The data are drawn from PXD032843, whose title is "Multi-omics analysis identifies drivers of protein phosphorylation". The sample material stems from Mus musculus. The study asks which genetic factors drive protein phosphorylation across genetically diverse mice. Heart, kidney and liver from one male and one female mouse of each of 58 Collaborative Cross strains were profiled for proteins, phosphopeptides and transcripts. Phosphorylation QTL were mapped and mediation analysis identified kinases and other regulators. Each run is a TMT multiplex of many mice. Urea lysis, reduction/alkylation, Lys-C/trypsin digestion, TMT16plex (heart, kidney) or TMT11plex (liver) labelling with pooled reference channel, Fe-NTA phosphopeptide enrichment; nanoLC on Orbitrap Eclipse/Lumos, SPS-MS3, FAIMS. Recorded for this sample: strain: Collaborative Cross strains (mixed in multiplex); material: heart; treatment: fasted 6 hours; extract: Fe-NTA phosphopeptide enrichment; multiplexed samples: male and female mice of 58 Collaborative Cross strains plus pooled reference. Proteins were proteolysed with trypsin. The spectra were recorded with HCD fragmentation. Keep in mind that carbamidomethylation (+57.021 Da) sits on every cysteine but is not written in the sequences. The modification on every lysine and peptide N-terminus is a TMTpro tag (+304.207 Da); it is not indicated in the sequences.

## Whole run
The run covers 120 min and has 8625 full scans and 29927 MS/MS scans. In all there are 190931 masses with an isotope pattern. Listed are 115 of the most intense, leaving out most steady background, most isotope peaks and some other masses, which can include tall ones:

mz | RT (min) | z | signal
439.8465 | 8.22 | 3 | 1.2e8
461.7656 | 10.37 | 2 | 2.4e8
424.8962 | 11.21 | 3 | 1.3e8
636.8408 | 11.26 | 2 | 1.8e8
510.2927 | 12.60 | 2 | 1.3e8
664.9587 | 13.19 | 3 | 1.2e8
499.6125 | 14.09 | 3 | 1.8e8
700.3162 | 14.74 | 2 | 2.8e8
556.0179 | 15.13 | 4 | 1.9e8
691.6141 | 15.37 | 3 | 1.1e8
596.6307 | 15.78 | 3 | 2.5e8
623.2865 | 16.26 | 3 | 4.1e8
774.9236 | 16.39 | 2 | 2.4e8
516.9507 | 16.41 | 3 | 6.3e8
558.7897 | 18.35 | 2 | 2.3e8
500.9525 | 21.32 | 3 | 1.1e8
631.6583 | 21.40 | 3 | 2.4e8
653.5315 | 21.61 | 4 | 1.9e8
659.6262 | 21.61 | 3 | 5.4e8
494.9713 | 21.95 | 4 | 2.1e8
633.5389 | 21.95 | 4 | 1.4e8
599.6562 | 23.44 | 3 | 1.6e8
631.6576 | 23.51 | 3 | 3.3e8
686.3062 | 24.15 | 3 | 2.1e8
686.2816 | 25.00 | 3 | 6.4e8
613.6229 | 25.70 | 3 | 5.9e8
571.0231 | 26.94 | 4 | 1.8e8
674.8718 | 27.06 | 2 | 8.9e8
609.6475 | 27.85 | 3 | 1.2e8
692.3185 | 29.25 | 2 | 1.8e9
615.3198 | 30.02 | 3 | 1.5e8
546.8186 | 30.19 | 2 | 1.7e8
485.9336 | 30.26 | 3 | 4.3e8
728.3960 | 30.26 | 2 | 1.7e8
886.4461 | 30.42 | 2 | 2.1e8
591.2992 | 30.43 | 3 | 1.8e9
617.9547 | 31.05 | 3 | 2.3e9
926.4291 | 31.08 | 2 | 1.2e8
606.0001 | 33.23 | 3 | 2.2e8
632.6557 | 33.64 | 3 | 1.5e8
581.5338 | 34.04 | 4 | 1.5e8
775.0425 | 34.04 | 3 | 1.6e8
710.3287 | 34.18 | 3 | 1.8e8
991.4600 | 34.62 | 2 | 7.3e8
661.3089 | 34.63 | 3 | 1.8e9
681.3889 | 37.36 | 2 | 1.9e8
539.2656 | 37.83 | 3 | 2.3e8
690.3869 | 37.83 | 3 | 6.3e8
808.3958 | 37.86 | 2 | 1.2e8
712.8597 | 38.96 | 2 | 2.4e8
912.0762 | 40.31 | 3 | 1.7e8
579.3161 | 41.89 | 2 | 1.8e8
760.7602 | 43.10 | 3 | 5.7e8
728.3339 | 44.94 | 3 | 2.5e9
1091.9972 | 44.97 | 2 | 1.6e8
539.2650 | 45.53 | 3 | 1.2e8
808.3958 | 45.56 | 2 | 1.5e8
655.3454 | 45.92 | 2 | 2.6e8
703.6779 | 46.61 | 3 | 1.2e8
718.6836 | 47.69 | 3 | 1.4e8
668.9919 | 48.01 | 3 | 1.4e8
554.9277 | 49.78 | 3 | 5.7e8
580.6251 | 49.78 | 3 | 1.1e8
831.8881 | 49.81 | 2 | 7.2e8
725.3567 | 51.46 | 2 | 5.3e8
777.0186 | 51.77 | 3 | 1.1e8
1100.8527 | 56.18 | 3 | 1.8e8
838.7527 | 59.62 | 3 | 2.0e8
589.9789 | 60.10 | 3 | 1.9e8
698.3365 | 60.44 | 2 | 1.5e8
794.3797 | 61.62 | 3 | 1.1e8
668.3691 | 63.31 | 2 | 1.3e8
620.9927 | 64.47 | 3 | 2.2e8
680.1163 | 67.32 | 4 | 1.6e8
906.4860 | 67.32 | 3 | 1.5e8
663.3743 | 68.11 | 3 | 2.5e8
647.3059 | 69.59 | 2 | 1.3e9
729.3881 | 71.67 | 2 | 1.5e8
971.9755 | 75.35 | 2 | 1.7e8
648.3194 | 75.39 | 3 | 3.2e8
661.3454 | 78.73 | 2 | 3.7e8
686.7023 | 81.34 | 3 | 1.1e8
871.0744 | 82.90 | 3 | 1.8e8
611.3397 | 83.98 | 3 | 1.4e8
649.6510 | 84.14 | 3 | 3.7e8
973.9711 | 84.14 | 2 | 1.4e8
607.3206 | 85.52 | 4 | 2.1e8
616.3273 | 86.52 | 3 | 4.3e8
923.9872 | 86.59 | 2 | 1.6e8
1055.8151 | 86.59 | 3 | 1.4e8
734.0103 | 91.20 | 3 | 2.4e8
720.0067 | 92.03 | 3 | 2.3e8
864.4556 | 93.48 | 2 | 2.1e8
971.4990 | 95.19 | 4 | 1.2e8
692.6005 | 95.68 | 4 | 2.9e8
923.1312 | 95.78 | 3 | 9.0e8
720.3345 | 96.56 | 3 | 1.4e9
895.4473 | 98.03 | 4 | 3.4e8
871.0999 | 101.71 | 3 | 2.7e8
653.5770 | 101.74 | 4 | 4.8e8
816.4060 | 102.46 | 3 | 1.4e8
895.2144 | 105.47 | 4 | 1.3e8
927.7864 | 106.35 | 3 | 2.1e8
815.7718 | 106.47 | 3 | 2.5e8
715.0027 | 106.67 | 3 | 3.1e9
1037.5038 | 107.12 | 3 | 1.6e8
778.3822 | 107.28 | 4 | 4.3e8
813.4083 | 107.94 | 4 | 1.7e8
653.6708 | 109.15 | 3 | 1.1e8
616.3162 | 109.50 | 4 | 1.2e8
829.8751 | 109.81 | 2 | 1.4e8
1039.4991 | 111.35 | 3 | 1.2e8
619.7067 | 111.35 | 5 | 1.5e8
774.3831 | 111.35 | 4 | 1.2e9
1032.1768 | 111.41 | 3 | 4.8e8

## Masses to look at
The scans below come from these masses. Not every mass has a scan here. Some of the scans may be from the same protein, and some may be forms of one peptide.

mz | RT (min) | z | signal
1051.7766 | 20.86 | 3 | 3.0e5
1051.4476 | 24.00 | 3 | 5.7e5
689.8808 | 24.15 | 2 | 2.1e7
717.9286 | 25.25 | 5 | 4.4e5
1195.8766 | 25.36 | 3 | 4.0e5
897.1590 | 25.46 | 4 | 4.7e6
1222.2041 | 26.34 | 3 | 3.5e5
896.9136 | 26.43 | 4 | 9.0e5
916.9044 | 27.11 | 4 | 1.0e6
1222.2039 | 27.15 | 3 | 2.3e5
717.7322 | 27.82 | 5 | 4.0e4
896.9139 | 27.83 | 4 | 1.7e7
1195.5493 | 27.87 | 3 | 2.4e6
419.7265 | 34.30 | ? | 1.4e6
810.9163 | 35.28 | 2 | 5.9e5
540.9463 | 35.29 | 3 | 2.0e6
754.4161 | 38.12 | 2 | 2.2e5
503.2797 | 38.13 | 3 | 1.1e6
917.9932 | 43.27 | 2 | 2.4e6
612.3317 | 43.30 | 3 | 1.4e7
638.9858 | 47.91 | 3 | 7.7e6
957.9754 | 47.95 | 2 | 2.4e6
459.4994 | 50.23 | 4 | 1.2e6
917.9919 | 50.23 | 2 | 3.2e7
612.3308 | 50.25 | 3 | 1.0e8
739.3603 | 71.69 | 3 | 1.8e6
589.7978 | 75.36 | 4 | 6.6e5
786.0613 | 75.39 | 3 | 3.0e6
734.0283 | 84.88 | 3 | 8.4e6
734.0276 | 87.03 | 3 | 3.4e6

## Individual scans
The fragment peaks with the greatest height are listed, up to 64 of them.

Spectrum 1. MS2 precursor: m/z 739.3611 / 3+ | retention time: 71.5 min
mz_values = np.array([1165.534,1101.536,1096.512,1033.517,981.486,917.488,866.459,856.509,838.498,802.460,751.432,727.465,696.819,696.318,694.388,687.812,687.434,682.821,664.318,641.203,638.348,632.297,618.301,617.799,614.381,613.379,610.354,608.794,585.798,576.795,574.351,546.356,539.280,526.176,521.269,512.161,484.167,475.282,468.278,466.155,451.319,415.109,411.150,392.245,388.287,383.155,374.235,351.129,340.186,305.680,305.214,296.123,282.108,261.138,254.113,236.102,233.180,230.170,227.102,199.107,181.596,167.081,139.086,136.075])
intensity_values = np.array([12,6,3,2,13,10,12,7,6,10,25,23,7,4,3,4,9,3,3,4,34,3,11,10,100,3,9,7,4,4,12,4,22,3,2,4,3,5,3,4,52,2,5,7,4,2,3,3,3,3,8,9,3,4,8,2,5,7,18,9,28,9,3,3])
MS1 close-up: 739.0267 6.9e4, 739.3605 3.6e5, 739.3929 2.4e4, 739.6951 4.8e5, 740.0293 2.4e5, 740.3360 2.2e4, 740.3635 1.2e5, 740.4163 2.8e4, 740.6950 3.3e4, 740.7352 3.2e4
Candidate: SM[Oxidation]VLDDDS[Phospho]PEIYK (0.99)
Protein: Nexilin (Nexn, Q7TPW1)
Peak assignments: 136.075 (immonium Y), 199.107 (PE-CO internal), 227.102 (PE internal), 305.214 (cleaved tag), 340.186 (PEI internal), 392.245 (b1+), 451.319 (y1+), 468.278 (y5-H2O++), 475.282 (b2-CH4SO+), 521.269 (b2-H2O+), 539.280 (b2+), 574.351 (b3-CH4SO+), 610.354 (a3+), 614.381 (y2+), 618.301 (y7++), 638.348 (b3+), 687.434 (b4-CH4SO+), 727.465 (y3+), 751.432 (b4+), 802.460 (b5-CH4SO+), 838.498 (y4-H2O+), 856.509 (y4+), 866.459 (b5+), 917.488 (b6-CH4SO+), 981.486 (b6+), 1096.512 (b7+), 1165.534 (b8-H3PO4+)

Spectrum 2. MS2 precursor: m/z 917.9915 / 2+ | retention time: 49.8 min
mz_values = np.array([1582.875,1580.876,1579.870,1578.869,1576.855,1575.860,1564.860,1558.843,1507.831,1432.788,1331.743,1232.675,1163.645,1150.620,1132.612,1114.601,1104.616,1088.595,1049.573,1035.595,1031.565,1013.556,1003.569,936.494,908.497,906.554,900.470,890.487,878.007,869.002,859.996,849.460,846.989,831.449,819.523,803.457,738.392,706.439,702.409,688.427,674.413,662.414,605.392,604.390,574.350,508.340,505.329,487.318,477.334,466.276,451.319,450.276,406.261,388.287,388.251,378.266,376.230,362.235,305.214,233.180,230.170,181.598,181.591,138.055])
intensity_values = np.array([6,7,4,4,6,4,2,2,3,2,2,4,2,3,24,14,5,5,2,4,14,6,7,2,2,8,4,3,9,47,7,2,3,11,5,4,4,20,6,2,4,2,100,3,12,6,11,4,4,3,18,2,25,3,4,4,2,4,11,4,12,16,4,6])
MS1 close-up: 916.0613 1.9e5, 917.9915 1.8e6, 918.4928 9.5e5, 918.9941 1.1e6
Candidate: TVS[Phospho]QESLTPGK (0.99)
Protein: Nexilin (Nexn, Q7TPW1)
Peak assignments: 305.214 (cleaved tag), 378.266 (a1+), 406.261 (b1+), 451.319 (y1+), 477.334 (a2+), 487.318 (b2-H2O+), 505.329 (b2+), 508.340 (y2+), 574.350 (b3-H3PO4+), 605.392 (y3+), 688.427 (y4-H2O+), 702.409 (b4-H3PO4+), 706.439 (y4+), 819.523 (y5+), 831.449 (b5-H3PO4+), 869.002 (precursor-H3PO4++), 906.554 (y6+), 1031.565 (b7-H3PO4+), 1035.595 (y7+), 1132.612 (b8-H3PO4+), 1163.645 (y8+), 1232.675 (y9-H3PO4+), 1331.743 (y10-H3PO4+)

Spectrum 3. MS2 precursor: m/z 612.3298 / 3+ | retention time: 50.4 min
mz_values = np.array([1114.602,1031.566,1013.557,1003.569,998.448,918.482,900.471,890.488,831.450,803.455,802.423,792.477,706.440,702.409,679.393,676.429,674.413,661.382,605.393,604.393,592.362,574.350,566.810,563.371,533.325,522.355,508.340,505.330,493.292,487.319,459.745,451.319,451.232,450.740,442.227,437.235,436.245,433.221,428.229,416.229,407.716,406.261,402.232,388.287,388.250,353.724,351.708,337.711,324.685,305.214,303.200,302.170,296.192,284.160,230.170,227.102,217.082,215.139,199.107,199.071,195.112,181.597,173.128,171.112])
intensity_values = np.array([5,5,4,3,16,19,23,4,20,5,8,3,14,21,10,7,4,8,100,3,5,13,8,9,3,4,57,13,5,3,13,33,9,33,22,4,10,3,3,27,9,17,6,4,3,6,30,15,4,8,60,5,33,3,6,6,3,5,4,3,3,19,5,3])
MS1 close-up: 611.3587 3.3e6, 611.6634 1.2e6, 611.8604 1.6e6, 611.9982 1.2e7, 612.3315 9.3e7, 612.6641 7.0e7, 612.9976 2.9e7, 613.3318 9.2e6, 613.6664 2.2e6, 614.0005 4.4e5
The same neutral mass as scan 2, in a different charge state. Shared peaks include scan 2's b1+, b2+, y1+, y2+, y3+ and y4+.
Candidate: TVS[Phospho]QESLTPGK (0.98)
Protein: Nexilin (Nexn, Q7TPW1)
Peak assignments: 171.112 (TP-CO internal), 199.071 (ES-H2O internal), 199.107 (TP internal), 215.139 (LT internal), 217.082 (ES internal), 284.160 (SLT-H2O internal), 302.170 (SLT internal), 303.200 (y3++), 305.214 (cleaved tag), 353.724 (y4++), 406.261 (b1+), 451.319 (y1+), 487.319 (b2-H2O+), 505.330 (b2+), 508.340 (y2+), 574.350 (b3-H3PO4+), 605.393 (y3+), 702.409 (b4-H3PO4+), 706.440 (y4+), 831.450 (b5-H3PO4+), 918.482 (b6-H3PO4+), 998.448 (b6-H2O+), 1031.566 (b7-H3PO4+)

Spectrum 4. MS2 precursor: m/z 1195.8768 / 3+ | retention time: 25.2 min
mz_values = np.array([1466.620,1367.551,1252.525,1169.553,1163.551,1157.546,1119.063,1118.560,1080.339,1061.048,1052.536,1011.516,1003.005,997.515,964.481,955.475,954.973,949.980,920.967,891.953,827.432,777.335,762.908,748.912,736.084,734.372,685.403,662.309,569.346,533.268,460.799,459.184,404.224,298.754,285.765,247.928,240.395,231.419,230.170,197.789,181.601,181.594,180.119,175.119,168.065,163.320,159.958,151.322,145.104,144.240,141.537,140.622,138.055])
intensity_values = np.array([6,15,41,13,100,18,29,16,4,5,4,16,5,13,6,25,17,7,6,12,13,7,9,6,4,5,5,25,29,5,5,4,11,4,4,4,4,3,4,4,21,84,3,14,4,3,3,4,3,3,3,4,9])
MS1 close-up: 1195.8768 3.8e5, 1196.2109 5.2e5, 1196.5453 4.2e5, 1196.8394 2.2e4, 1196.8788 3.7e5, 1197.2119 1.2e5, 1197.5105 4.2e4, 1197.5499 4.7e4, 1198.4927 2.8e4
Candidate: KREDEEEEEGS[Phospho]IVN[Deamidated]GSTTEDEEQTR (0.90)
Protein: Nexilin (Nexn, Q7TPW1)
Peak assignments: 175.119 (y1+), 404.224 (y3+), 533.268 (y4+), 569.346 (b4++), 662.309 (y5+), 762.908 (b7++), 777.335 (y6+), 827.432 (b8++), 891.953 (b9++), 954.973 (b11-H3PO4++), 955.475 (b11-H3PO4++ iso1), 1011.516 (b12-H3PO4++), 1061.048 (b13-H3PO4++), 1118.560 (b14-H3PO4++), 1119.063 (b14-H3PO4++ iso1), 1252.525 (y11+), 1367.551 (y12+), 1466.620 (y13+)

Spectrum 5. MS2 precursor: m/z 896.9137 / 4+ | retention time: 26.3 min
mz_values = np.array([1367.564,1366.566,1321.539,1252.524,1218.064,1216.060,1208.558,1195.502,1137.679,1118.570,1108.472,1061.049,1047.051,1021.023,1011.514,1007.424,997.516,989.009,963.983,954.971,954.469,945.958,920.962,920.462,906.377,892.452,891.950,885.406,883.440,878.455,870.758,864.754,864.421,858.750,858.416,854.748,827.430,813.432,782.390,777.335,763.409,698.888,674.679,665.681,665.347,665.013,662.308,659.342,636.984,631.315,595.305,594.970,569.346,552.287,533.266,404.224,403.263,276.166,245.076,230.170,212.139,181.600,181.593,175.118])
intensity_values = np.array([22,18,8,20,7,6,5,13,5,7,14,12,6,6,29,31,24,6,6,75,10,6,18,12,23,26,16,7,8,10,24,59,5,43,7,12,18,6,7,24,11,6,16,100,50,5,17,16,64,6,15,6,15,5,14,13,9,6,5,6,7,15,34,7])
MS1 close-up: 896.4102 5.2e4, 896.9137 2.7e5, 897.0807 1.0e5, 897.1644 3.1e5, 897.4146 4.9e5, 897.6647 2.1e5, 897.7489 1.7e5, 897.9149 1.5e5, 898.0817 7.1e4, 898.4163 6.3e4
Compared with scan 4, the neutral mass is about 0.98 Da lighter. The peaks in common include scan 4's b8++, b9++, y1+, y3+, y4+, y5+, y6+ and y11+. Shifted by that mass: that scan's y12+ to 1366.566.
Candidate: KREDEEEEEGS[Phospho]IVNGSTTEDEEQTR (0.99)
Protein: Nexilin (Nexn, Q7TPW1)
Peak assignments: 175.118 (y1+), 276.166 (y2+), 404.224 (y3+), 533.266 (y4+), 569.346 (b4++), 594.970 (b9+++), 662.308 (y5+), 777.335 (y6+), 827.430 (b8++), 883.440 (b9-NH3++), 891.950 (b9++), 892.452 (b9++ iso1), 906.377 (y7+), 920.462 (b10++), 920.962 (b10++ iso1), 954.971 (b11-H3PO4++), 1007.424 (y8+), 1011.514 (b12-H3PO4++), 1061.049 (b13-H3PO4++), 1108.472 (y9+), 1137.679 (b4+), 1195.502 (y10+), 1252.524 (y11+), 1366.566 (y12+), 1367.564 (y12+ iso1)

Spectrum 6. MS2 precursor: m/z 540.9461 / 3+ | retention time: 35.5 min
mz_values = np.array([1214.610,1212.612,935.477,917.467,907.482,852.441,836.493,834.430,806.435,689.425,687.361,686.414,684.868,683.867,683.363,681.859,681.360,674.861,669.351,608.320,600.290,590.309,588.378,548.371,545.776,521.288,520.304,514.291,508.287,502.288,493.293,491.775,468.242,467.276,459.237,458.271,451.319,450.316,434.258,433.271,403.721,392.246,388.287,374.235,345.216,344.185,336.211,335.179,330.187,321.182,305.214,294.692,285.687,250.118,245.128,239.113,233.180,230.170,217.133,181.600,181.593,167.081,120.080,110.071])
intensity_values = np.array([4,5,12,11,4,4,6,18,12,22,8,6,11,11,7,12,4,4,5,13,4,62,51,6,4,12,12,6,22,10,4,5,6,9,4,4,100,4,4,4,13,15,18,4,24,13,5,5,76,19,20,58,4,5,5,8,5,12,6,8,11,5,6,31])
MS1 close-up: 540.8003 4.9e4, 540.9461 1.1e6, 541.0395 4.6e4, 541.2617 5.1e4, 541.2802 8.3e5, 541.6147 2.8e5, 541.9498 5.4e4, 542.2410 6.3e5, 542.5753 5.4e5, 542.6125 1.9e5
Candidate: SES[Phospho]PFTHK (0.99)
Protein: Nexilin (Nexn, Q7TPW1)
Peak assignments: 110.071 (immonium H), 120.080 (immonium F), 217.133 (PF-CO internal), 239.113 (TH internal), 245.128 (PF internal), 294.692 (y2++), 305.214 (cleaved tag), 336.211 (y3-H2O++), 345.216 (y3++), 392.246 (b1+), 451.319 (y1+), 458.271 (y5-H2O++), 467.276 (y5++), 493.293 (a2+), 508.287 (precursor-H3PO4+++), 521.288 (b2+), 588.378 (y2+), 590.309 (b3-H3PO4+), 687.361 (b4-H3PO4+), 689.425 (y3+), 834.430 (b5-H3PO4+), 836.493 (y4+), 935.477 (b6-H3PO4+)

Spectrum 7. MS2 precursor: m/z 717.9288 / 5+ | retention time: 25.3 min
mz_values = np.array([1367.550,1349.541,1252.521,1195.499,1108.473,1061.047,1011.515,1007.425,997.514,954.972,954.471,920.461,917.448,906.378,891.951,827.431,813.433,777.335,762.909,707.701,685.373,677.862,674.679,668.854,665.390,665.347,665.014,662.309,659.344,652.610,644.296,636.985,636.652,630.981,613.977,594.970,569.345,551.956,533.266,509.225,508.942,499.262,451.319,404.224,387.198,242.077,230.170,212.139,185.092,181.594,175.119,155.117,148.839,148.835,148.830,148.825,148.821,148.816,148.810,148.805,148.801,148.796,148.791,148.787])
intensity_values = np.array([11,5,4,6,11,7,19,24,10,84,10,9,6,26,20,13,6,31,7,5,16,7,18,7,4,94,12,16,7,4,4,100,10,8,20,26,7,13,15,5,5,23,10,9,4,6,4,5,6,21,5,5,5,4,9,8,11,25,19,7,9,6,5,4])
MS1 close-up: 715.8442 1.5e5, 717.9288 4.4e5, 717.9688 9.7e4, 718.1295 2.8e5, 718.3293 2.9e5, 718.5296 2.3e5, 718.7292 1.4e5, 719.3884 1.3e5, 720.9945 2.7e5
The same neutral mass as scan 4, in a different charge state and at about the same time. Recurring here: that scan's b9++, y1+, y3+, y4+, y5+, y6+, y11+ and y12+.
Candidate: KREDEEEEEGS[Phospho]IVN[Deamidated]GSTTEDEEQTR (0.90)
Protein: Nexilin (Nexn, Q7TPW1)
Peak assignments: 175.119 (y1+), 387.198 (y3-NH3+), 404.224 (y3+), 508.942 (b7+++), 533.266 (y4+), 551.956 (b8+++), 569.345 (b4++), 594.970 (b9+++), 613.977 (b10+++), 644.296 (y5-H2O+), 662.309 (y5+), 762.909 (b7++), 777.335 (y6+), 827.431 (b8++), 891.951 (b9++), 906.378 (y7+), 920.461 (b10++), 954.972 (b11-H3PO4++), 1007.425 (y8+), 1011.515 (b12-H3PO4++), 1061.047 (b13-H3PO4++), 1108.473 (y9+), 1195.499 (y10+), 1252.521 (y11+), 1349.541 (y12-H2O+), 1367.550 (y12+)

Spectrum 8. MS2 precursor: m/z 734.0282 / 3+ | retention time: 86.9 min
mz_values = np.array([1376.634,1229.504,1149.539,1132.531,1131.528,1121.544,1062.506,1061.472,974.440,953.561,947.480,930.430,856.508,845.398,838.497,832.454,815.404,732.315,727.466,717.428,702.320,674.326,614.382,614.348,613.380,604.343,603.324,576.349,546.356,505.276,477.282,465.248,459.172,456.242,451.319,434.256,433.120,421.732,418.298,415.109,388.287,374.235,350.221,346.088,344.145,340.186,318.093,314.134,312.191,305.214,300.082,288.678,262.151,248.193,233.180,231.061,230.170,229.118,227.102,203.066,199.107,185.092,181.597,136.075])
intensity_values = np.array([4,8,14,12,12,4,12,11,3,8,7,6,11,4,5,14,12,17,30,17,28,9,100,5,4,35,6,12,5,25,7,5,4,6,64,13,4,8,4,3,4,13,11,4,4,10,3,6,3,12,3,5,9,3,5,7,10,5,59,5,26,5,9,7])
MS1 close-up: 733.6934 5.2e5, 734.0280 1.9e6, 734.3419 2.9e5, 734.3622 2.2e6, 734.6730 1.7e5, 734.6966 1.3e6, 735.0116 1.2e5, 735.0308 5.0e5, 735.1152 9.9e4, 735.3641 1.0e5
Compared with scan 1, the neutral mass is about 16.00 Da lighter. Shared peaks include scan 1's y1+, y2+, y3+ and y4+.
Candidate: S[Phospho]MVLDDDSPEIYK (0.99)
Protein: Nexilin (Nexn, Q7TPW1)
Peak assignments: 136.075 (immonium Y), 185.092 (SP internal), 199.107 (PE-CO internal), 203.066 (DS internal), 227.102 (PE internal), 229.118 (LD internal), 231.061 (DD internal), 300.082 (DDS-H2O internal), 305.214 (cleaved tag), 314.134 (SPE internal), 318.093 (DDS internal), 340.186 (PEI internal), 344.145 (LDD internal), 346.088 (DDD internal), 433.120 (DDDS internal), 451.319 (y1+), 459.172 (LDDD internal), 477.282 (y5++), 505.276 (b2-H3PO4+), 604.343 (b3-H3PO4+), 614.382 (y2+), 674.326 (a3+), 702.320 (b3+), 717.428 (b4-H3PO4+), 727.466 (y3+), 815.404 (b4+), 832.454 (b5-H3PO4+), 838.497 (y4-H2O+), 856.508 (y4+), 930.430 (b5+), 947.480 (b6-H3PO4+), 953.561 (y5+), 1062.506 (b7-H3PO4+), 1149.539 (b8-H3PO4+), 1229.504 (b8-H2O+)

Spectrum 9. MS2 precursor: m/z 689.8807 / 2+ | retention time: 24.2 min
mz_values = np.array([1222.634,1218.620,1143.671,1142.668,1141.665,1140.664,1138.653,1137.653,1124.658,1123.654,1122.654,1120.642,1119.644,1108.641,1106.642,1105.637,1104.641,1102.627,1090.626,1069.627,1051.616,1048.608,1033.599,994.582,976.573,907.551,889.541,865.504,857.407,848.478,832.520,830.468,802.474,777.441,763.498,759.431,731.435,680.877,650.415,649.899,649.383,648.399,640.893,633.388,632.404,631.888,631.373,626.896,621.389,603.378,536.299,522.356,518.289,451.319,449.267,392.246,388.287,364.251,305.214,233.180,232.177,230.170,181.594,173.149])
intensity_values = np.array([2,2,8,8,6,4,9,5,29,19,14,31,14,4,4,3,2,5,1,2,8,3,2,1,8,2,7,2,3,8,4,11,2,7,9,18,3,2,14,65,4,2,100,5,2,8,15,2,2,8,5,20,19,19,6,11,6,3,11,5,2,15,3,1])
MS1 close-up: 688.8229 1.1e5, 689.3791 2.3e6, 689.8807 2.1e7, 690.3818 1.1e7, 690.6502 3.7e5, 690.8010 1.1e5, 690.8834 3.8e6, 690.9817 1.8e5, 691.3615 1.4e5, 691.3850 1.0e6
Candidate: SGS[Phospho]IQAK (0.99)
Protein: Nexilin (Nexn, Q7TPW1)
Peak assignments: 305.214 (cleaved tag), 364.251 (a1+), 392.246 (b1+), 449.267 (b2+), 451.319 (y1+), 518.289 (b3-H3PO4+), 522.356 (y2+), 631.373 (b4-H3PO4+), 632.404 (y3-H2O+), 633.388 (y3-NH3+), 640.893 (precursor-H3PO4++), 650.415 (y3+), 680.877 (precursor-H2O++), 759.431 (b5-H3PO4+), 763.498 (y4+), 830.468 (b6-H3PO4+), 832.520 (y5-H3PO4+), 857.407 (b5+), 889.541 (y6-H3PO4+)

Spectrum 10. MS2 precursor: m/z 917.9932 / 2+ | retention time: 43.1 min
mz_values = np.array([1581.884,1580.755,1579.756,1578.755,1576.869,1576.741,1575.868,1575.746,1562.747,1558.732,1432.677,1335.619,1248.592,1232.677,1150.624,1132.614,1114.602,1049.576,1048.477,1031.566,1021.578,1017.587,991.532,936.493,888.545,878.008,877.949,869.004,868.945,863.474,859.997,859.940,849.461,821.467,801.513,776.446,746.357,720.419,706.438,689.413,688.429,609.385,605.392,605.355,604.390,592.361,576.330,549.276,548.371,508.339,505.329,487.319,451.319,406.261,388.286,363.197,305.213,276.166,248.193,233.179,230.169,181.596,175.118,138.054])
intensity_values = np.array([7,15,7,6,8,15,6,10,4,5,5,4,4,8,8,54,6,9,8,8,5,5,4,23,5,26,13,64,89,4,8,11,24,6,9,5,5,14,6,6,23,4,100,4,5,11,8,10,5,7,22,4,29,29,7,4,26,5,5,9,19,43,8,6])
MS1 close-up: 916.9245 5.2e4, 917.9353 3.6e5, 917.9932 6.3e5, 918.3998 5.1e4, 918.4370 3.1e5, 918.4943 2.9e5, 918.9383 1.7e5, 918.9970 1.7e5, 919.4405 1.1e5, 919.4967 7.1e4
Same precursor as scan 2, but 7 min earlier. A modification may sit on another residue here, which would move the fragments between the two sites. Recurring here: scan 2's b1+, b2+, y1+, y2+ and y3+.
Candidate: TVSQESLT[Phospho]PGK (0.99)
Protein: Nexilin (Nexn, Q7TPW1)
Peak assignments: 305.213 (cleaved tag), 406.261 (b1+), 451.319 (y1+), 487.319 (b2-H2O+), 505.329 (b2+), 508.339 (y2+), 549.276 (y7-H2O++), 592.361 (b3+), 605.392 (y3+), 688.429 (y4-H3PO4+), 720.419 (b4+), 801.513 (y5-H3PO4+), 821.467 (a5+), 849.461 (b5+), 869.004 (precursor-H3PO4++), 888.545 (y6-H3PO4+), 936.493 (b6+), 1017.587 (y7-H3PO4+), 1021.578 (a7+), 1031.566 (b7-H2O+), 1049.576 (b7+), 1132.614 (b8-H3PO4+), 1232.677 (y9-H3PO4+)

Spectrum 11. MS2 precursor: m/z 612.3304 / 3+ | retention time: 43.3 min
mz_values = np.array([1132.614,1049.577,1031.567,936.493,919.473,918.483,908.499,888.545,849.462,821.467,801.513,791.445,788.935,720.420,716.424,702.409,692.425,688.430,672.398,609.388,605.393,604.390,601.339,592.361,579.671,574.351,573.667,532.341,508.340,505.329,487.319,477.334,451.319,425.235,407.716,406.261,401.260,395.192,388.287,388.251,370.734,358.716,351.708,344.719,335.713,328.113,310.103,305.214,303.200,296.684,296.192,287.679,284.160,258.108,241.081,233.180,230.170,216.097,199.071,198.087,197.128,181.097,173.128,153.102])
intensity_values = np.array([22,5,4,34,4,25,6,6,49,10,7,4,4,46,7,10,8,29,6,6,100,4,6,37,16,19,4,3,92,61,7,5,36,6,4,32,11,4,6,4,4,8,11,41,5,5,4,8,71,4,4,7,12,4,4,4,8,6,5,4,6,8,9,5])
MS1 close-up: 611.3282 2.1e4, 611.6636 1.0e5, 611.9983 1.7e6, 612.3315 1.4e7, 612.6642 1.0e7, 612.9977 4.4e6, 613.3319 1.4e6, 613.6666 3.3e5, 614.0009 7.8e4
The same neutral mass as scan 2, at another charge, but 7 min earlier. A modification may sit on another residue here, which would move the fragments between the two sites. Recurring here: that scan's b1+, b2+, y1+, y2+ and y3+.
Candidate: TVSQESLT[Phospho]PGK (0.99)
Protein: Nexilin (Nexn, Q7TPW1)
Peak assignments: 198.087 (SQ-H2O internal), 216.097 (SQ internal), 258.108 (QE internal), 303.200 (y3++), 305.214 (cleaved tag), 344.719 (y4-H3PO4++), 401.260 (y5-H3PO4++), 406.261 (b1+), 451.319 (y1+), 477.334 (a2+), 487.319 (b2-H2O+), 505.329 (b2+), 508.340 (y2+), 574.351 (b3-H2O+), 579.671 (precursor-H3PO4+++), 592.361 (b3+), 605.393 (y3+), 688.430 (y4-H3PO4+), 692.425 (a4+), 702.409 (b4-H2O+), 720.420 (b4+), 801.513 (y5-H3PO4+), 821.467 (a5+), 849.462 (b5+), 888.545 (y6-H3PO4+), 908.499 (a6+), 918.483 (b6-H2O+), 919.473 (b6-NH3+), 936.493 (b6+), 1031.567 (b7-H2O+), 1049.577 (b7+), 1132.614 (b8-H3PO4+)

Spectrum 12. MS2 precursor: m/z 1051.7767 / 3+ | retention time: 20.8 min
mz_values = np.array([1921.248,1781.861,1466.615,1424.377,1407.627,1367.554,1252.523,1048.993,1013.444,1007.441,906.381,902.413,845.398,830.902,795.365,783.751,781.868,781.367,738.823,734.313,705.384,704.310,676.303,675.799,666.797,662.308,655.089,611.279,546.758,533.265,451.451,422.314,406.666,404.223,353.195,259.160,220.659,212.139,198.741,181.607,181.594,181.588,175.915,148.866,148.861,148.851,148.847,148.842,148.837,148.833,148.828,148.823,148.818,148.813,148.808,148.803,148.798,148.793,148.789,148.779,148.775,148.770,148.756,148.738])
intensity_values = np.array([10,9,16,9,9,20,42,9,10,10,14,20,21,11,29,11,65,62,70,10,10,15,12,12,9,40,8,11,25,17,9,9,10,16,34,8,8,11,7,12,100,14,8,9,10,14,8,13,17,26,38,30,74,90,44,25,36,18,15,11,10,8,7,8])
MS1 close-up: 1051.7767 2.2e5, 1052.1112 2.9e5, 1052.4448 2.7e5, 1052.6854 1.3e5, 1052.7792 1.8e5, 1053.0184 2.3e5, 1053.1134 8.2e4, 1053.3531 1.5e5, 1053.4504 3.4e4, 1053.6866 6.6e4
Relative to scan 7, this peptide measures about 432.30 Da lighter. The peaks in common include scan 7's y3+, y4+, y5+, y7+, y11+ and y12+. Moved by the same mass, divided by the ion's charge: that scan's b4++ to 353.195 (b3++ here), b7++ to 546.758 (b6++ here), b8++ to 611.279 (b7++ here), b9++ to 675.799 (b8++ here), b10++ to 704.310 (b9++ here).
Candidate: REDEEEEEGS[Phospho]IVN[Deamidated]GSTTEDEEQTR (0.90)
Protein: Nexilin (Nexn, Q7TPW1)
Peak assignments: 353.195 (b3++), 404.223 (y3+), 533.265 (y4+), 546.758 (b6++), 611.279 (b7++), 662.308 (y5+), 666.797 (b8-H2O++), 675.799 (b8++), 676.303 (b8++ iso1), 704.310 (b9++), 705.384 (b3+), 738.823 (b10-H3PO4++), 795.365 (b11-H3PO4++), 902.413 (b13-H3PO4++), 906.381 (y7+), 1252.523 (y11+), 1367.554 (y12+), 1466.615 (y13+)

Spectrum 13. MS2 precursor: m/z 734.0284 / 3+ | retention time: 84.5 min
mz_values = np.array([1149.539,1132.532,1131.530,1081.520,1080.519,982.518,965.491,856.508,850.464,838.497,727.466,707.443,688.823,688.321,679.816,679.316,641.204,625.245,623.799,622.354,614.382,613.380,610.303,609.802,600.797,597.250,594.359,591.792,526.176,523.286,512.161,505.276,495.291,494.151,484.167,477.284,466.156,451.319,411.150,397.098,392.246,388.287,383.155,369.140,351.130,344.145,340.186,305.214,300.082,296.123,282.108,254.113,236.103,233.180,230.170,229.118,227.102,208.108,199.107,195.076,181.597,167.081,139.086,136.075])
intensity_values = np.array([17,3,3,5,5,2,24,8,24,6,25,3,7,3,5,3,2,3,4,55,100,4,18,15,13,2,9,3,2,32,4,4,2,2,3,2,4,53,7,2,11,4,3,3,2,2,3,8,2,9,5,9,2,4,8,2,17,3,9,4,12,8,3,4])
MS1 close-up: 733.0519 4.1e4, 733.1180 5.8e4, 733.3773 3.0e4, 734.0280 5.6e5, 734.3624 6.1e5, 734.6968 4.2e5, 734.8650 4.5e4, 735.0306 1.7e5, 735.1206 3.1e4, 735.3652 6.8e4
Same precursor as scan 8, but 2 min earlier. A modification may sit on another residue here, which would move the fragments between the two sites. Shared peaks include scan 8's y1+, y2+, y3+, y4+ and y5++.
Candidate: SMVLDDDS[Phospho]PEIYK (0.99)
Protein: Nexilin (Nexn, Q7TPW1)
Peak assignments: 136.075 (immonium Y), 199.107 (PE-CO internal), 227.102 (PE internal), 229.118 (LD internal), 305.214 (cleaved tag), 340.186 (PEI internal), 344.145 (LDD internal), 392.246 (b1+), 451.319 (y1+), 477.284 (y5++), 495.291 (a2+), 505.276 (b2-H2O+), 523.286 (b2+), 594.359 (a3+), 614.382 (y2+), 622.354 (b3+), 727.466 (y3+), 838.497 (y4-H2O+), 850.464 (b5+), 856.508 (y4+), 965.491 (b6+), 1080.519 (b7+), 1081.520 (b7+ iso1), 1149.539 (b8-H3PO4+)

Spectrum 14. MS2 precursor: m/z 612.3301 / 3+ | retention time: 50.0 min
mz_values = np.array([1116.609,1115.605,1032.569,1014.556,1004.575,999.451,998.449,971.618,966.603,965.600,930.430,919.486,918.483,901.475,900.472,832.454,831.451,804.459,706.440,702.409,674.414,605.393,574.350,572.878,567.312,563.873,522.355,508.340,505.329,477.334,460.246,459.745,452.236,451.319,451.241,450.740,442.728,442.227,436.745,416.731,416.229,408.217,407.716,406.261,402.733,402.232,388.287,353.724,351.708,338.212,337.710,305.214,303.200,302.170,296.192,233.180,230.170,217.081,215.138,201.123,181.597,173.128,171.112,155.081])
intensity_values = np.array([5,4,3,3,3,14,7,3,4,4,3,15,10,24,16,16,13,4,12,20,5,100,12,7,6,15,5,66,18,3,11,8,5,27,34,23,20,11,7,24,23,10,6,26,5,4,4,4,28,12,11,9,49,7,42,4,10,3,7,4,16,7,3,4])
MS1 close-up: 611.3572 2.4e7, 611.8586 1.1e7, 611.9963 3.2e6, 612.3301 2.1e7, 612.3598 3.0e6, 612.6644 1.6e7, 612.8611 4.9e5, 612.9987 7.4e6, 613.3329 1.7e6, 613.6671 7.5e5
The same neutral mass as scan 2, in a different charge state and at about the same time. Recurring here: that scan's b1+, b2+, y1+, y2+, y3+ and y4+.
Candidate: TVS[Phospho]QESLTPGK (0.99)
Protein: Nexilin (Nexn, Q7TPW1)
Peak assignments: 155.081 (PG internal), 173.128 (SL-CO internal), 201.123 (SL internal), 215.138 (LT internal), 217.081 (ES internal), 302.170 (SLT internal), 303.200 (y3++), 305.214 (cleaved tag), 353.724 (y4++), 406.261 (b1+), 451.319 (y1+), 477.334 (a2+), 505.329 (b2+), 508.340 (y2+), 574.350 (b3-H3PO4+), 605.393 (y3+), 702.409 (b4-H3PO4+), 706.440 (y4+), 831.451 (b5-H3PO4+), 918.483 (b6-H3PO4+), 998.449 (b6-H2O+)

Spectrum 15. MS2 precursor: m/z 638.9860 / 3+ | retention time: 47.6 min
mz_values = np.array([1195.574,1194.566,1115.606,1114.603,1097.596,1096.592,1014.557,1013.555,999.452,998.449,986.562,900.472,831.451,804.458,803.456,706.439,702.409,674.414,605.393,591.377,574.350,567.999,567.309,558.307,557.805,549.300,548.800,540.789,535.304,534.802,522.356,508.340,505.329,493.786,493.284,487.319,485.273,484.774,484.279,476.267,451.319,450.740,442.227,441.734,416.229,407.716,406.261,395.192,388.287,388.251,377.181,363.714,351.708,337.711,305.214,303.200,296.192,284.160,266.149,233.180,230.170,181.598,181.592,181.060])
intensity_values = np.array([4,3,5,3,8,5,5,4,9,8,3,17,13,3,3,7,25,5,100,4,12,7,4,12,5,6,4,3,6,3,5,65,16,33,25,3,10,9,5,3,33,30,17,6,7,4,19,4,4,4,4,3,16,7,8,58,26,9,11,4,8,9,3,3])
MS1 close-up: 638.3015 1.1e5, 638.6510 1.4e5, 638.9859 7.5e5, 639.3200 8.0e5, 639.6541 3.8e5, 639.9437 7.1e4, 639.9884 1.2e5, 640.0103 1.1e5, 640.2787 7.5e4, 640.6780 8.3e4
Relative to scan 10, this peptide measures about 79.96 Da heavier. The peaks in common include scan 10's b1+, b2+, y1+, y2+ and y3+.
Candidate: TVS[Phospho]QES[Phospho]LTPGK (0.98)
Protein: Nexilin (Nexn, Q7TPW1)
Peak assignments: 303.200 (y3++), 305.214 (cleaved tag), 406.261 (b1+), 451.319 (y1+), 487.319 (b2-H2O+), 505.329 (b2+), 508.340 (y2+), 574.350 (b3-H3PO4+), 605.393 (y3+), 702.409 (b4-H3PO4+), 706.439 (y4+), 831.451 (b5-H3PO4+), 998.449 (b6-H3PO4+), 999.452 (b6-H3PO4+ iso1)

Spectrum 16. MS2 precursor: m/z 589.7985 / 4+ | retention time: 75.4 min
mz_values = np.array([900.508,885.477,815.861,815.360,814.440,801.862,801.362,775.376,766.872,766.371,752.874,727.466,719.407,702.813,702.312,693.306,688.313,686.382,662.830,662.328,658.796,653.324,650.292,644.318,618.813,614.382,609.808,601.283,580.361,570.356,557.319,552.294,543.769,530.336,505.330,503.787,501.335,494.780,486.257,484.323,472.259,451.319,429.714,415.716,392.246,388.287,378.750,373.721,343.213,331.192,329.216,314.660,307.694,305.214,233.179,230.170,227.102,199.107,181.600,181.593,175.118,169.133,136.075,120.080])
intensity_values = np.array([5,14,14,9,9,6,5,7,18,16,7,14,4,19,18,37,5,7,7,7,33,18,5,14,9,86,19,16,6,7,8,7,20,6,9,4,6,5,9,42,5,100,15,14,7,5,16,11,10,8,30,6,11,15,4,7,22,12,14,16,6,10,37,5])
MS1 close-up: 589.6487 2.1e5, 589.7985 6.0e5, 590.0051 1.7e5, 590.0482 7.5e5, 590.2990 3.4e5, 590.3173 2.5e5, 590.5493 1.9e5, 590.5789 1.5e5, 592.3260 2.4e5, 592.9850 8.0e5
Against scan 13, this peptide measures about 156.10 Da heavier. Shared peaks include that scan's y1+, y2+ and y3+.
Candidate: RS[Phospho]MVLDDDSPEIYK (0.99)
Protein: Nexilin (Nexn, Q7TPW1)
Peak assignments: 136.075 (immonium Y), 199.107 (PE-CO internal), 227.102 (PE internal), 305.214 (cleaved tag), 307.694 (y2++), 314.660 (b2++), 331.192 (b3-H3PO4++), 429.714 (b4++), 451.319 (y1+), 486.257 (b5++), 494.780 (b6-H3PO4++), 530.336 (b2-H3PO4+), 543.769 (b6++), 552.294 (b7-H3PO4++), 601.283 (b7++), 609.808 (b8-H3PO4++), 614.382 (y2+), 653.324 (b9-H3PO4++), 658.796 (b8++), 693.306 (b9-H2O++), 702.312 (b9++), 702.813 (b9++ iso1), 727.466 (y3+), 766.371 (b11-H3PO4++), 766.872 (b11-H3PO4++ iso1), 815.360 (b11++), 815.861 (b11++ iso1)

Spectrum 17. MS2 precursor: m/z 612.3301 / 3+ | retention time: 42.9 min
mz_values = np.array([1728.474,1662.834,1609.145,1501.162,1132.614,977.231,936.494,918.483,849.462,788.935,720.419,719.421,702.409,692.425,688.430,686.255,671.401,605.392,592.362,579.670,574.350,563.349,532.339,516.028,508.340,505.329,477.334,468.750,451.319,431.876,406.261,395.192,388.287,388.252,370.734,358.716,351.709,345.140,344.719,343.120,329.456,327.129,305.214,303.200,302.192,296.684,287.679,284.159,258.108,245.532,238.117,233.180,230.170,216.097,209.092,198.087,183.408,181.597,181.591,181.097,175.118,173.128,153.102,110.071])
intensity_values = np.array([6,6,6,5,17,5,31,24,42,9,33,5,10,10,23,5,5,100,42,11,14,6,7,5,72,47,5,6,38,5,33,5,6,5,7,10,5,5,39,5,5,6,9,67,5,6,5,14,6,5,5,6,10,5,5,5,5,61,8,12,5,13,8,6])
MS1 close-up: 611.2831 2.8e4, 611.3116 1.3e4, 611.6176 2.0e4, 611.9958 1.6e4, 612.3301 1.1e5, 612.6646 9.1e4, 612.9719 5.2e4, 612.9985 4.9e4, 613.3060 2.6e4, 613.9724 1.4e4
Same precursor as scan 14, but 7 min earlier. A modification may sit on another residue here, which would move the fragments between the two sites. Shared peaks include that scan's b1+, b2+, y1+, y2+, y3+ and y3++.
Candidate: TVSQESLT[Phospho]PGK (0.99)
Protein: Nexilin (Nexn, Q7TPW1)
Peak assignments: 198.087 (SQ-H2O internal), 216.097 (SQ internal), 258.108 (QE internal), 303.200 (y3++), 305.214 (cleaved tag), 327.129 (SQE-H2O internal), 344.719 (y4-H3PO4++), 345.140 (SQE internal), 406.261 (b1+), 451.319 (y1+), 477.334 (a2+), 505.329 (b2+), 508.340 (y2+), 574.350 (b3-H2O+), 579.670 (precursor-H3PO4+++), 592.362 (b3+), 605.392 (y3+), 688.430 (y4-H3PO4+), 692.425 (a4+), 702.409 (b4-H2O+), 720.419 (b4+), 849.462 (b5+), 918.483 (b6-H2O+), 936.494 (b6+), 1132.614 (b8-H3PO4+)

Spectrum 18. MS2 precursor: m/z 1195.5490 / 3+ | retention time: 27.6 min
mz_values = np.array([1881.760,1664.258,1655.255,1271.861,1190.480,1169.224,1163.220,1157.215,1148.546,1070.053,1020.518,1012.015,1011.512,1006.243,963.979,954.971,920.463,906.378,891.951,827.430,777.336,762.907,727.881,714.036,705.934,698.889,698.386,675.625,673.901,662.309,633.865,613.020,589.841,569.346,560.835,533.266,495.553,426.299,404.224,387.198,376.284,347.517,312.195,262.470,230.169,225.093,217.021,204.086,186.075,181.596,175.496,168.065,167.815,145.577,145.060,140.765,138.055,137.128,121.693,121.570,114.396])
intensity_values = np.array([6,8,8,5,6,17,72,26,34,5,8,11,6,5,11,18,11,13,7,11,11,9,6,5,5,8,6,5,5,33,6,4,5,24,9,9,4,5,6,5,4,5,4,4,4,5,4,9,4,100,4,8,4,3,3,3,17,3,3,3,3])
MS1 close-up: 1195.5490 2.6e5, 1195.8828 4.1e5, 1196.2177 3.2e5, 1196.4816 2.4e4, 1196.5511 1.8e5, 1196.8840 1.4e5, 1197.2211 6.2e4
Candidate: KREDEEEEEGSIVNGS[Phospho]TTEDEEQTR (0.45); or KREDEEEEEGSIVNGSTT[Phospho]EDEEQTR (0.35); or KREDEEEEEGSIVNGST[Phospho]TEDEEQTR (0.15)
Protein: Nexilin (Nexn, Q7TPW1)
Peak assignments, assuming the first: 387.198 (y3-NH3+), 404.224 (y3+), 533.266 (y4+), 560.835 (b4-NH3++), 569.346 (b4++), 633.865 (b5++), 662.309 (y5+), 698.386 (b6++), 698.889 (b6++ iso1), 762.907 (b7++), 777.336 (y6+), 827.430 (b8++), 891.951 (b9++), 906.378 (y7+), 920.463 (b10++), 954.971 (b11-H2O++), 963.979 (b11++), 1011.512 (b12-H2O++), 1012.015 (b12-NH3++), 1020.518 (b12++), 1070.053 (b13++)

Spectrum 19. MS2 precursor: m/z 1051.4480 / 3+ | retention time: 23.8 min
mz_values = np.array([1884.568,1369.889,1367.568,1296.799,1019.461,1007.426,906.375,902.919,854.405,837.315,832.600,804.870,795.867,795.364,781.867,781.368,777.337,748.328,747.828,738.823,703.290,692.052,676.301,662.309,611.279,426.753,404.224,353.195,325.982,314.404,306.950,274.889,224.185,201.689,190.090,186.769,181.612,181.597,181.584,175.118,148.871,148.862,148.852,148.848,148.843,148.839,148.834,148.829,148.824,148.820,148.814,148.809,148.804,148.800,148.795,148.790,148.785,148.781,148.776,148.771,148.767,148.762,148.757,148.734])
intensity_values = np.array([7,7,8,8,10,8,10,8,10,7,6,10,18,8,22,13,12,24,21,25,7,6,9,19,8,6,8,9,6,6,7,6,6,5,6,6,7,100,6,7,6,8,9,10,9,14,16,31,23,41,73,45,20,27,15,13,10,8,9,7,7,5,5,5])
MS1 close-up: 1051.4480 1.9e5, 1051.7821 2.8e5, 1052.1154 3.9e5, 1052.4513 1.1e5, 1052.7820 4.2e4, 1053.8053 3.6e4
Against scan 12, this peptide measures about 0.99 Da lighter. Recurring here: scan 12's b3++, b7++, y3+, y5+ and y7+.
Candidate: REDEEEEEGS[Phospho]IVNGSTTEDEEQTR (0.75); or REDEEEEEGSIVNGS[Phospho]TTEDEEQTR (0.10); or REDEEEEEGSIVNGST[Phospho]TEDEEQTR (0.05)
Protein: Nexilin (Nexn, Q7TPW1)
Peak assignments, assuming the first: 175.118 (y1+), 353.195 (b3++), 404.224 (y3+), 611.279 (b7++), 662.309 (y5+), 738.823 (b10-H3PO4++), 777.337 (y6+), 795.364 (b11-H3PO4++), 906.375 (y7+), 1007.426 (y8+)

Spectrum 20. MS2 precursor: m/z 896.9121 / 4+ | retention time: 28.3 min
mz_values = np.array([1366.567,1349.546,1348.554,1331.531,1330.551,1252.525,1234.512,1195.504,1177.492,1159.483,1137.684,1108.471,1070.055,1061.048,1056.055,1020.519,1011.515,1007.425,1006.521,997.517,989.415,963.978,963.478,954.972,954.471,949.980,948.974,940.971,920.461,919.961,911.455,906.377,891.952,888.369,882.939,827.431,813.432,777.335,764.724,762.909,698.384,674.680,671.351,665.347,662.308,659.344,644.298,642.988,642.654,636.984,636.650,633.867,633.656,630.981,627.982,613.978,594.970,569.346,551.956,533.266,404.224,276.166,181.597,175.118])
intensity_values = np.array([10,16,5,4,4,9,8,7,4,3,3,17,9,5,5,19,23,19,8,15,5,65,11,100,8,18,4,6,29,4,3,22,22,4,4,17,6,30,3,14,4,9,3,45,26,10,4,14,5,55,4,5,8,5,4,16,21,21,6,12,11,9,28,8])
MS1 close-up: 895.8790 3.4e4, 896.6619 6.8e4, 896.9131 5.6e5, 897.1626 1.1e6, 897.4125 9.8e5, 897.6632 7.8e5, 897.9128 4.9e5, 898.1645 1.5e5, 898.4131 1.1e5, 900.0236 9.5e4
The same precursor as scan 5, but 2 min later. Shared peaks include that scan's y5+, y6+, y7+, y8+, y9+, y10+, y11+ and y12+.
Candidate: KREDEEEEEGS[Phospho]IVNGSTTEDEEQTR (0.95)
Protein: Nexilin (Nexn, Q7TPW1)
Peak assignments: 175.118 (y1+), 276.166 (y2+), 404.224 (y3+), 533.266 (y4+), 551.956 (b8+++), 569.346 (b4++), 594.970 (b9+++), 613.978 (b10+++), 633.867 (b5++), 644.298 (y5-H2O+), 662.308 (y5+), 698.384 (b6++), 762.909 (b7++), 777.335 (y6+), 827.431 (b8++), 882.939 (b9-H2O++), 888.369 (y7-H2O+), 891.952 (b9++), 906.377 (y7+), 911.455 (b10-H2O++), 920.461 (b10++), 954.972 (b11-H3PO4++), 989.415 (y8-H2O+), 1007.425 (y8+), 1011.515 (b12-H3PO4++), 1061.048 (b13-H3PO4++), 1108.471 (y9+), 1137.684 (b4+), 1177.492 (y10-H2O+), 1195.504 (y10+), 1234.512 (y11-H2O+), 1252.525 (y11+), 1348.554 (y12-H2O+), 1349.546 (y12-NH3+), 1366.567 (y12+)

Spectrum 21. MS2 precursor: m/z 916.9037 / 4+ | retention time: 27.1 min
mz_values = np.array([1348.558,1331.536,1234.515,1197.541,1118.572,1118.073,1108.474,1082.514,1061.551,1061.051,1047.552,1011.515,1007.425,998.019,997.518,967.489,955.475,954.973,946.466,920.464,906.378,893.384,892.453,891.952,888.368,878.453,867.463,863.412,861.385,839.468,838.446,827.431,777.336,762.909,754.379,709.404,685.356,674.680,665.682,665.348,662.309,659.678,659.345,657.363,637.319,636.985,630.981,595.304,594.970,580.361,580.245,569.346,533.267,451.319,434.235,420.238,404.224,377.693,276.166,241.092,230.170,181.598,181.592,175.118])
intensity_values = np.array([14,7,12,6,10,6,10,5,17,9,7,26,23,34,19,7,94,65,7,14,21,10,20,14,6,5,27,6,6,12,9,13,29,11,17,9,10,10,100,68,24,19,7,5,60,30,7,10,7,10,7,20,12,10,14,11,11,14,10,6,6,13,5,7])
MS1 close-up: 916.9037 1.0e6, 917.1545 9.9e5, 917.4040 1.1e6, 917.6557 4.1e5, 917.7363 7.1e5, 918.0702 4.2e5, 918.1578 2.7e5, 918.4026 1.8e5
Compared with scan 5, the neutral mass is about 79.96 Da heavier. Recurring here: that scan's y2+, y3+, y4+, y5+, y6+, y7+, y8+ and y9+.
Candidate: KREDEEEEEGS[Phospho]IVNGS[Phospho]TTEDEEQTR (0.95)
Protein: Nexilin (Nexn, Q7TPW1)
Peak assignments: 175.118 (y1+), 276.166 (y2+), 404.224 (y3+), 533.267 (y4+), 569.346 (b4++), 594.970 (b9+++), 595.304 (b9+++ iso1), 662.309 (y5+), 762.909 (b7++), 777.336 (y6+), 827.431 (b8++), 888.368 (y7-H2O+), 891.952 (b9++), 892.453 (b9++ iso1), 906.378 (y7+), 920.464 (b10++), 954.973 (b11-H3PO4++), 955.475 (b11-H3PO4++ iso1), 1007.425 (y8+), 1011.515 (b12-H3PO4++), 1061.051 (b13-H3PO4++), 1061.551 (b13-H3PO4++ iso1), 1108.474 (y9+), 1118.073 (b14-H3PO4++), 1118.572 (b14-H3PO4++ iso1), 1234.515 (y11-H3PO4+), 1348.558 (y12-H3PO4+)

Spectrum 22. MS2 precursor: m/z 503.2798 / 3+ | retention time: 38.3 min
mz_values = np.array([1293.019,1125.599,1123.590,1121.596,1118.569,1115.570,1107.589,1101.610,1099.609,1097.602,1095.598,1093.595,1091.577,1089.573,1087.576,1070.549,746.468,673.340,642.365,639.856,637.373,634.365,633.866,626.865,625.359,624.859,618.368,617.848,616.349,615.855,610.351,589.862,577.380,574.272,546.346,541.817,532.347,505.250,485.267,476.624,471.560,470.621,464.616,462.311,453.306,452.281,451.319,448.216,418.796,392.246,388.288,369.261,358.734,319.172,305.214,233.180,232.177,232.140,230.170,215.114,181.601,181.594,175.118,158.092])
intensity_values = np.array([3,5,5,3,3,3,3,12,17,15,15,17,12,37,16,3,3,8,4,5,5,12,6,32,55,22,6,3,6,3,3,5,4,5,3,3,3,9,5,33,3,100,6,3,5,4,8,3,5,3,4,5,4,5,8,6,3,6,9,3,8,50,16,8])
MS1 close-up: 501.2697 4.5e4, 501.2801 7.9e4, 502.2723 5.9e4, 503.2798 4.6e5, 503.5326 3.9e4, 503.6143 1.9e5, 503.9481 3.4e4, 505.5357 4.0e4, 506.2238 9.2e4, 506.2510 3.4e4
Candidate: KVS[Phospho]WSGR (0.99)
Protein: H(+)/Cl(-) exchange transporter 7 (Clcn7, O70496)
Peak assignments: 158.092 (y1-NH3+), 175.118 (y1+), 215.114 (y2-NH3+), 232.140 (y2+), 305.214 (cleaved tag), 319.172 (y3+), 369.261 (b1++), 418.796 (b2++), 453.306 (b3-H3PO4++), 470.621 (precursor-H3PO4+++), 505.250 (y4+), 546.346 (b4-H3PO4++), 574.272 (y5-H3PO4+), 589.862 (b5-H3PO4++), 618.368 (b6-H3PO4++), 673.340 (y6-H3PO4+)

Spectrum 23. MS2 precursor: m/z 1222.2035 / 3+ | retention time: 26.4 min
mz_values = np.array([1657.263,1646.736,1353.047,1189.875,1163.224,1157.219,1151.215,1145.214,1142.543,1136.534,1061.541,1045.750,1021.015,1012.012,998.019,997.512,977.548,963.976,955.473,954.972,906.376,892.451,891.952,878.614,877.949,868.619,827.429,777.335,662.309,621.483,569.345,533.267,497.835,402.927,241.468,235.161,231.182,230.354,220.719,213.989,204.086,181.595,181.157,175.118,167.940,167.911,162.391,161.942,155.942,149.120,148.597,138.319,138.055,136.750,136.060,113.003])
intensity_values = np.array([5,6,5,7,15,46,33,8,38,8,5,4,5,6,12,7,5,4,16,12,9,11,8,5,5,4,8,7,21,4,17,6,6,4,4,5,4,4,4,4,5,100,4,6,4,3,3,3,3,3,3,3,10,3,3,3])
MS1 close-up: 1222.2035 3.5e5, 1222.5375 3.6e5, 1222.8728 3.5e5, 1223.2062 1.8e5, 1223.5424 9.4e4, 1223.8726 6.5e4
Candidate: KREDEEEEEGS[Phospho]IVNGS[Phospho]TTEDEEQTR (0.25); or KREDEEEEEGSIVNGS[Phospho]TT[Phospho]EDEEQTR (0.20); or KREDEEEEEGSIVNGS[Phospho]T[Phospho]TEDEEQTR (0.15); or KREDEEEEEGS[Phospho]IVNGSTT[Phospho]EDEEQTR (0.10)
Protein: Nexilin (Nexn, Q7TPW1), if the peptide is right
Peak assignments, assuming the first: 175.118 (y1+), 533.267 (y4+), 569.345 (b4++), 662.309 (y5+), 777.335 (y6+), 827.429 (b8++), 891.952 (b9++), 892.451 (b9++ iso1), 906.376 (y7+), 954.972 (b11-H3PO4++), 955.473 (b11-H3PO4++ iso1)

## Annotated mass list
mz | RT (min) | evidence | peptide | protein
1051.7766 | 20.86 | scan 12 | REDEEEEEGS[Phospho]IVN[Deamidated]GSTTEDEEQTR | Nexn
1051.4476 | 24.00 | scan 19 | REDEEEEEGS[Phospho]IVNGSTTEDEEQTR (site uncertain) | Nexn
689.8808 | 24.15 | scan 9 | SGS[Phospho]IQAK | Nexn
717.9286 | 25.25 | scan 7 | KREDEEEEEGS[Phospho]IVN[Deamidated]GSTTEDEEQTR | Nexn
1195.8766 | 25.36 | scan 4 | KREDEEEEEGS[Phospho]IVN[Deamidated]GSTTEDEEQTR | Nexn
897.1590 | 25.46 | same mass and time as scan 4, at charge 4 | KREDEEEEEGS[Phospho]IVN[Deamidated]GSTTEDEEQTR | Nexn
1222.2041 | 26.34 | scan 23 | KREDEEEEEGS[Phospho]IVNGS[Phospho]TTEDEEQTR (only a guess) | Nexn, if the peptide is right
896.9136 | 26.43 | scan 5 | KREDEEEEEGS[Phospho]IVNGSTTEDEEQTR | Nexn
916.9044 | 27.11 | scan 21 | KREDEEEEEGS[Phospho]IVNGS[Phospho]TTEDEEQTR | Nexn
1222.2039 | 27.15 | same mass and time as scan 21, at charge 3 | KREDEEEEEGS[Phospho]IVNGS[Phospho]TTEDEEQTR | Nexn
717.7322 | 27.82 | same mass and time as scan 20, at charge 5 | KREDEEEEEGS[Phospho]IVNGSTTEDEEQTR | Nexn
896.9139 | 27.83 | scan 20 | KREDEEEEEGS[Phospho]IVNGSTTEDEEQTR | Nexn
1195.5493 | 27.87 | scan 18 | KREDEEEEEGSIVNGS[Phospho]TTEDEEQTR (site uncertain) | Nexn
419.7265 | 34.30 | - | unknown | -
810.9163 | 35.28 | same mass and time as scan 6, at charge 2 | SES[Phospho]PFTHK | Nexn
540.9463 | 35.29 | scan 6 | SES[Phospho]PFTHK | Nexn
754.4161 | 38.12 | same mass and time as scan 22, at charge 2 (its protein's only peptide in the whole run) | KVS[Phospho]WSGR | Clcn7 (rests on one peptide)
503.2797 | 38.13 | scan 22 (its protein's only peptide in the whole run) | KVS[Phospho]WSGR | Clcn7 (rests on one peptide)
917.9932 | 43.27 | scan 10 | TVSQESLT[Phospho]PGK | Nexn
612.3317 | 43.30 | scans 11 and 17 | TVSQESLT[Phospho]PGK | Nexn
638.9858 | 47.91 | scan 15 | TVS[Phospho]QES[Phospho]LTPGK | Nexn
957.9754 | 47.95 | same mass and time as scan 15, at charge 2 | TVS[Phospho]QES[Phospho]LTPGK | Nexn
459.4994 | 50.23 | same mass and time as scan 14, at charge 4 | TVS[Phospho]QESLTPGK | Nexn
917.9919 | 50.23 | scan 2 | TVS[Phospho]QESLTPGK | Nexn
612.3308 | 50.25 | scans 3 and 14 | TVS[Phospho]QESLTPGK | Nexn
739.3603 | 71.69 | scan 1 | SM[Oxidation]VLDDDS[Phospho]PEIYK | Nexn
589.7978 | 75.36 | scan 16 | RS[Phospho]MVLDDDSPEIYK | Nexn
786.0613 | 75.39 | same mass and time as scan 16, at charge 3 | RS[Phospho]MVLDDDSPEIYK | Nexn
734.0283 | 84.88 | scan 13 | SMVLDDDS[Phospho]PEIYK | Nexn
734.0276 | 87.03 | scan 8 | S[Phospho]MVLDDDSPEIYK | Nexn

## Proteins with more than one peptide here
- Scans 1, 2, 3, 4, 5, 6, 7, 8, 9, 10, 11, 12, 13, 14, 15, 16, 17, 18, 19, 20 and 21: 7 peptides of Nexilin (Nexn, Q7TPW1). These scans cover residues 280-304, 371-377, 434-441 and 485-509 of its 607 residues. Scan 23 may belong here too.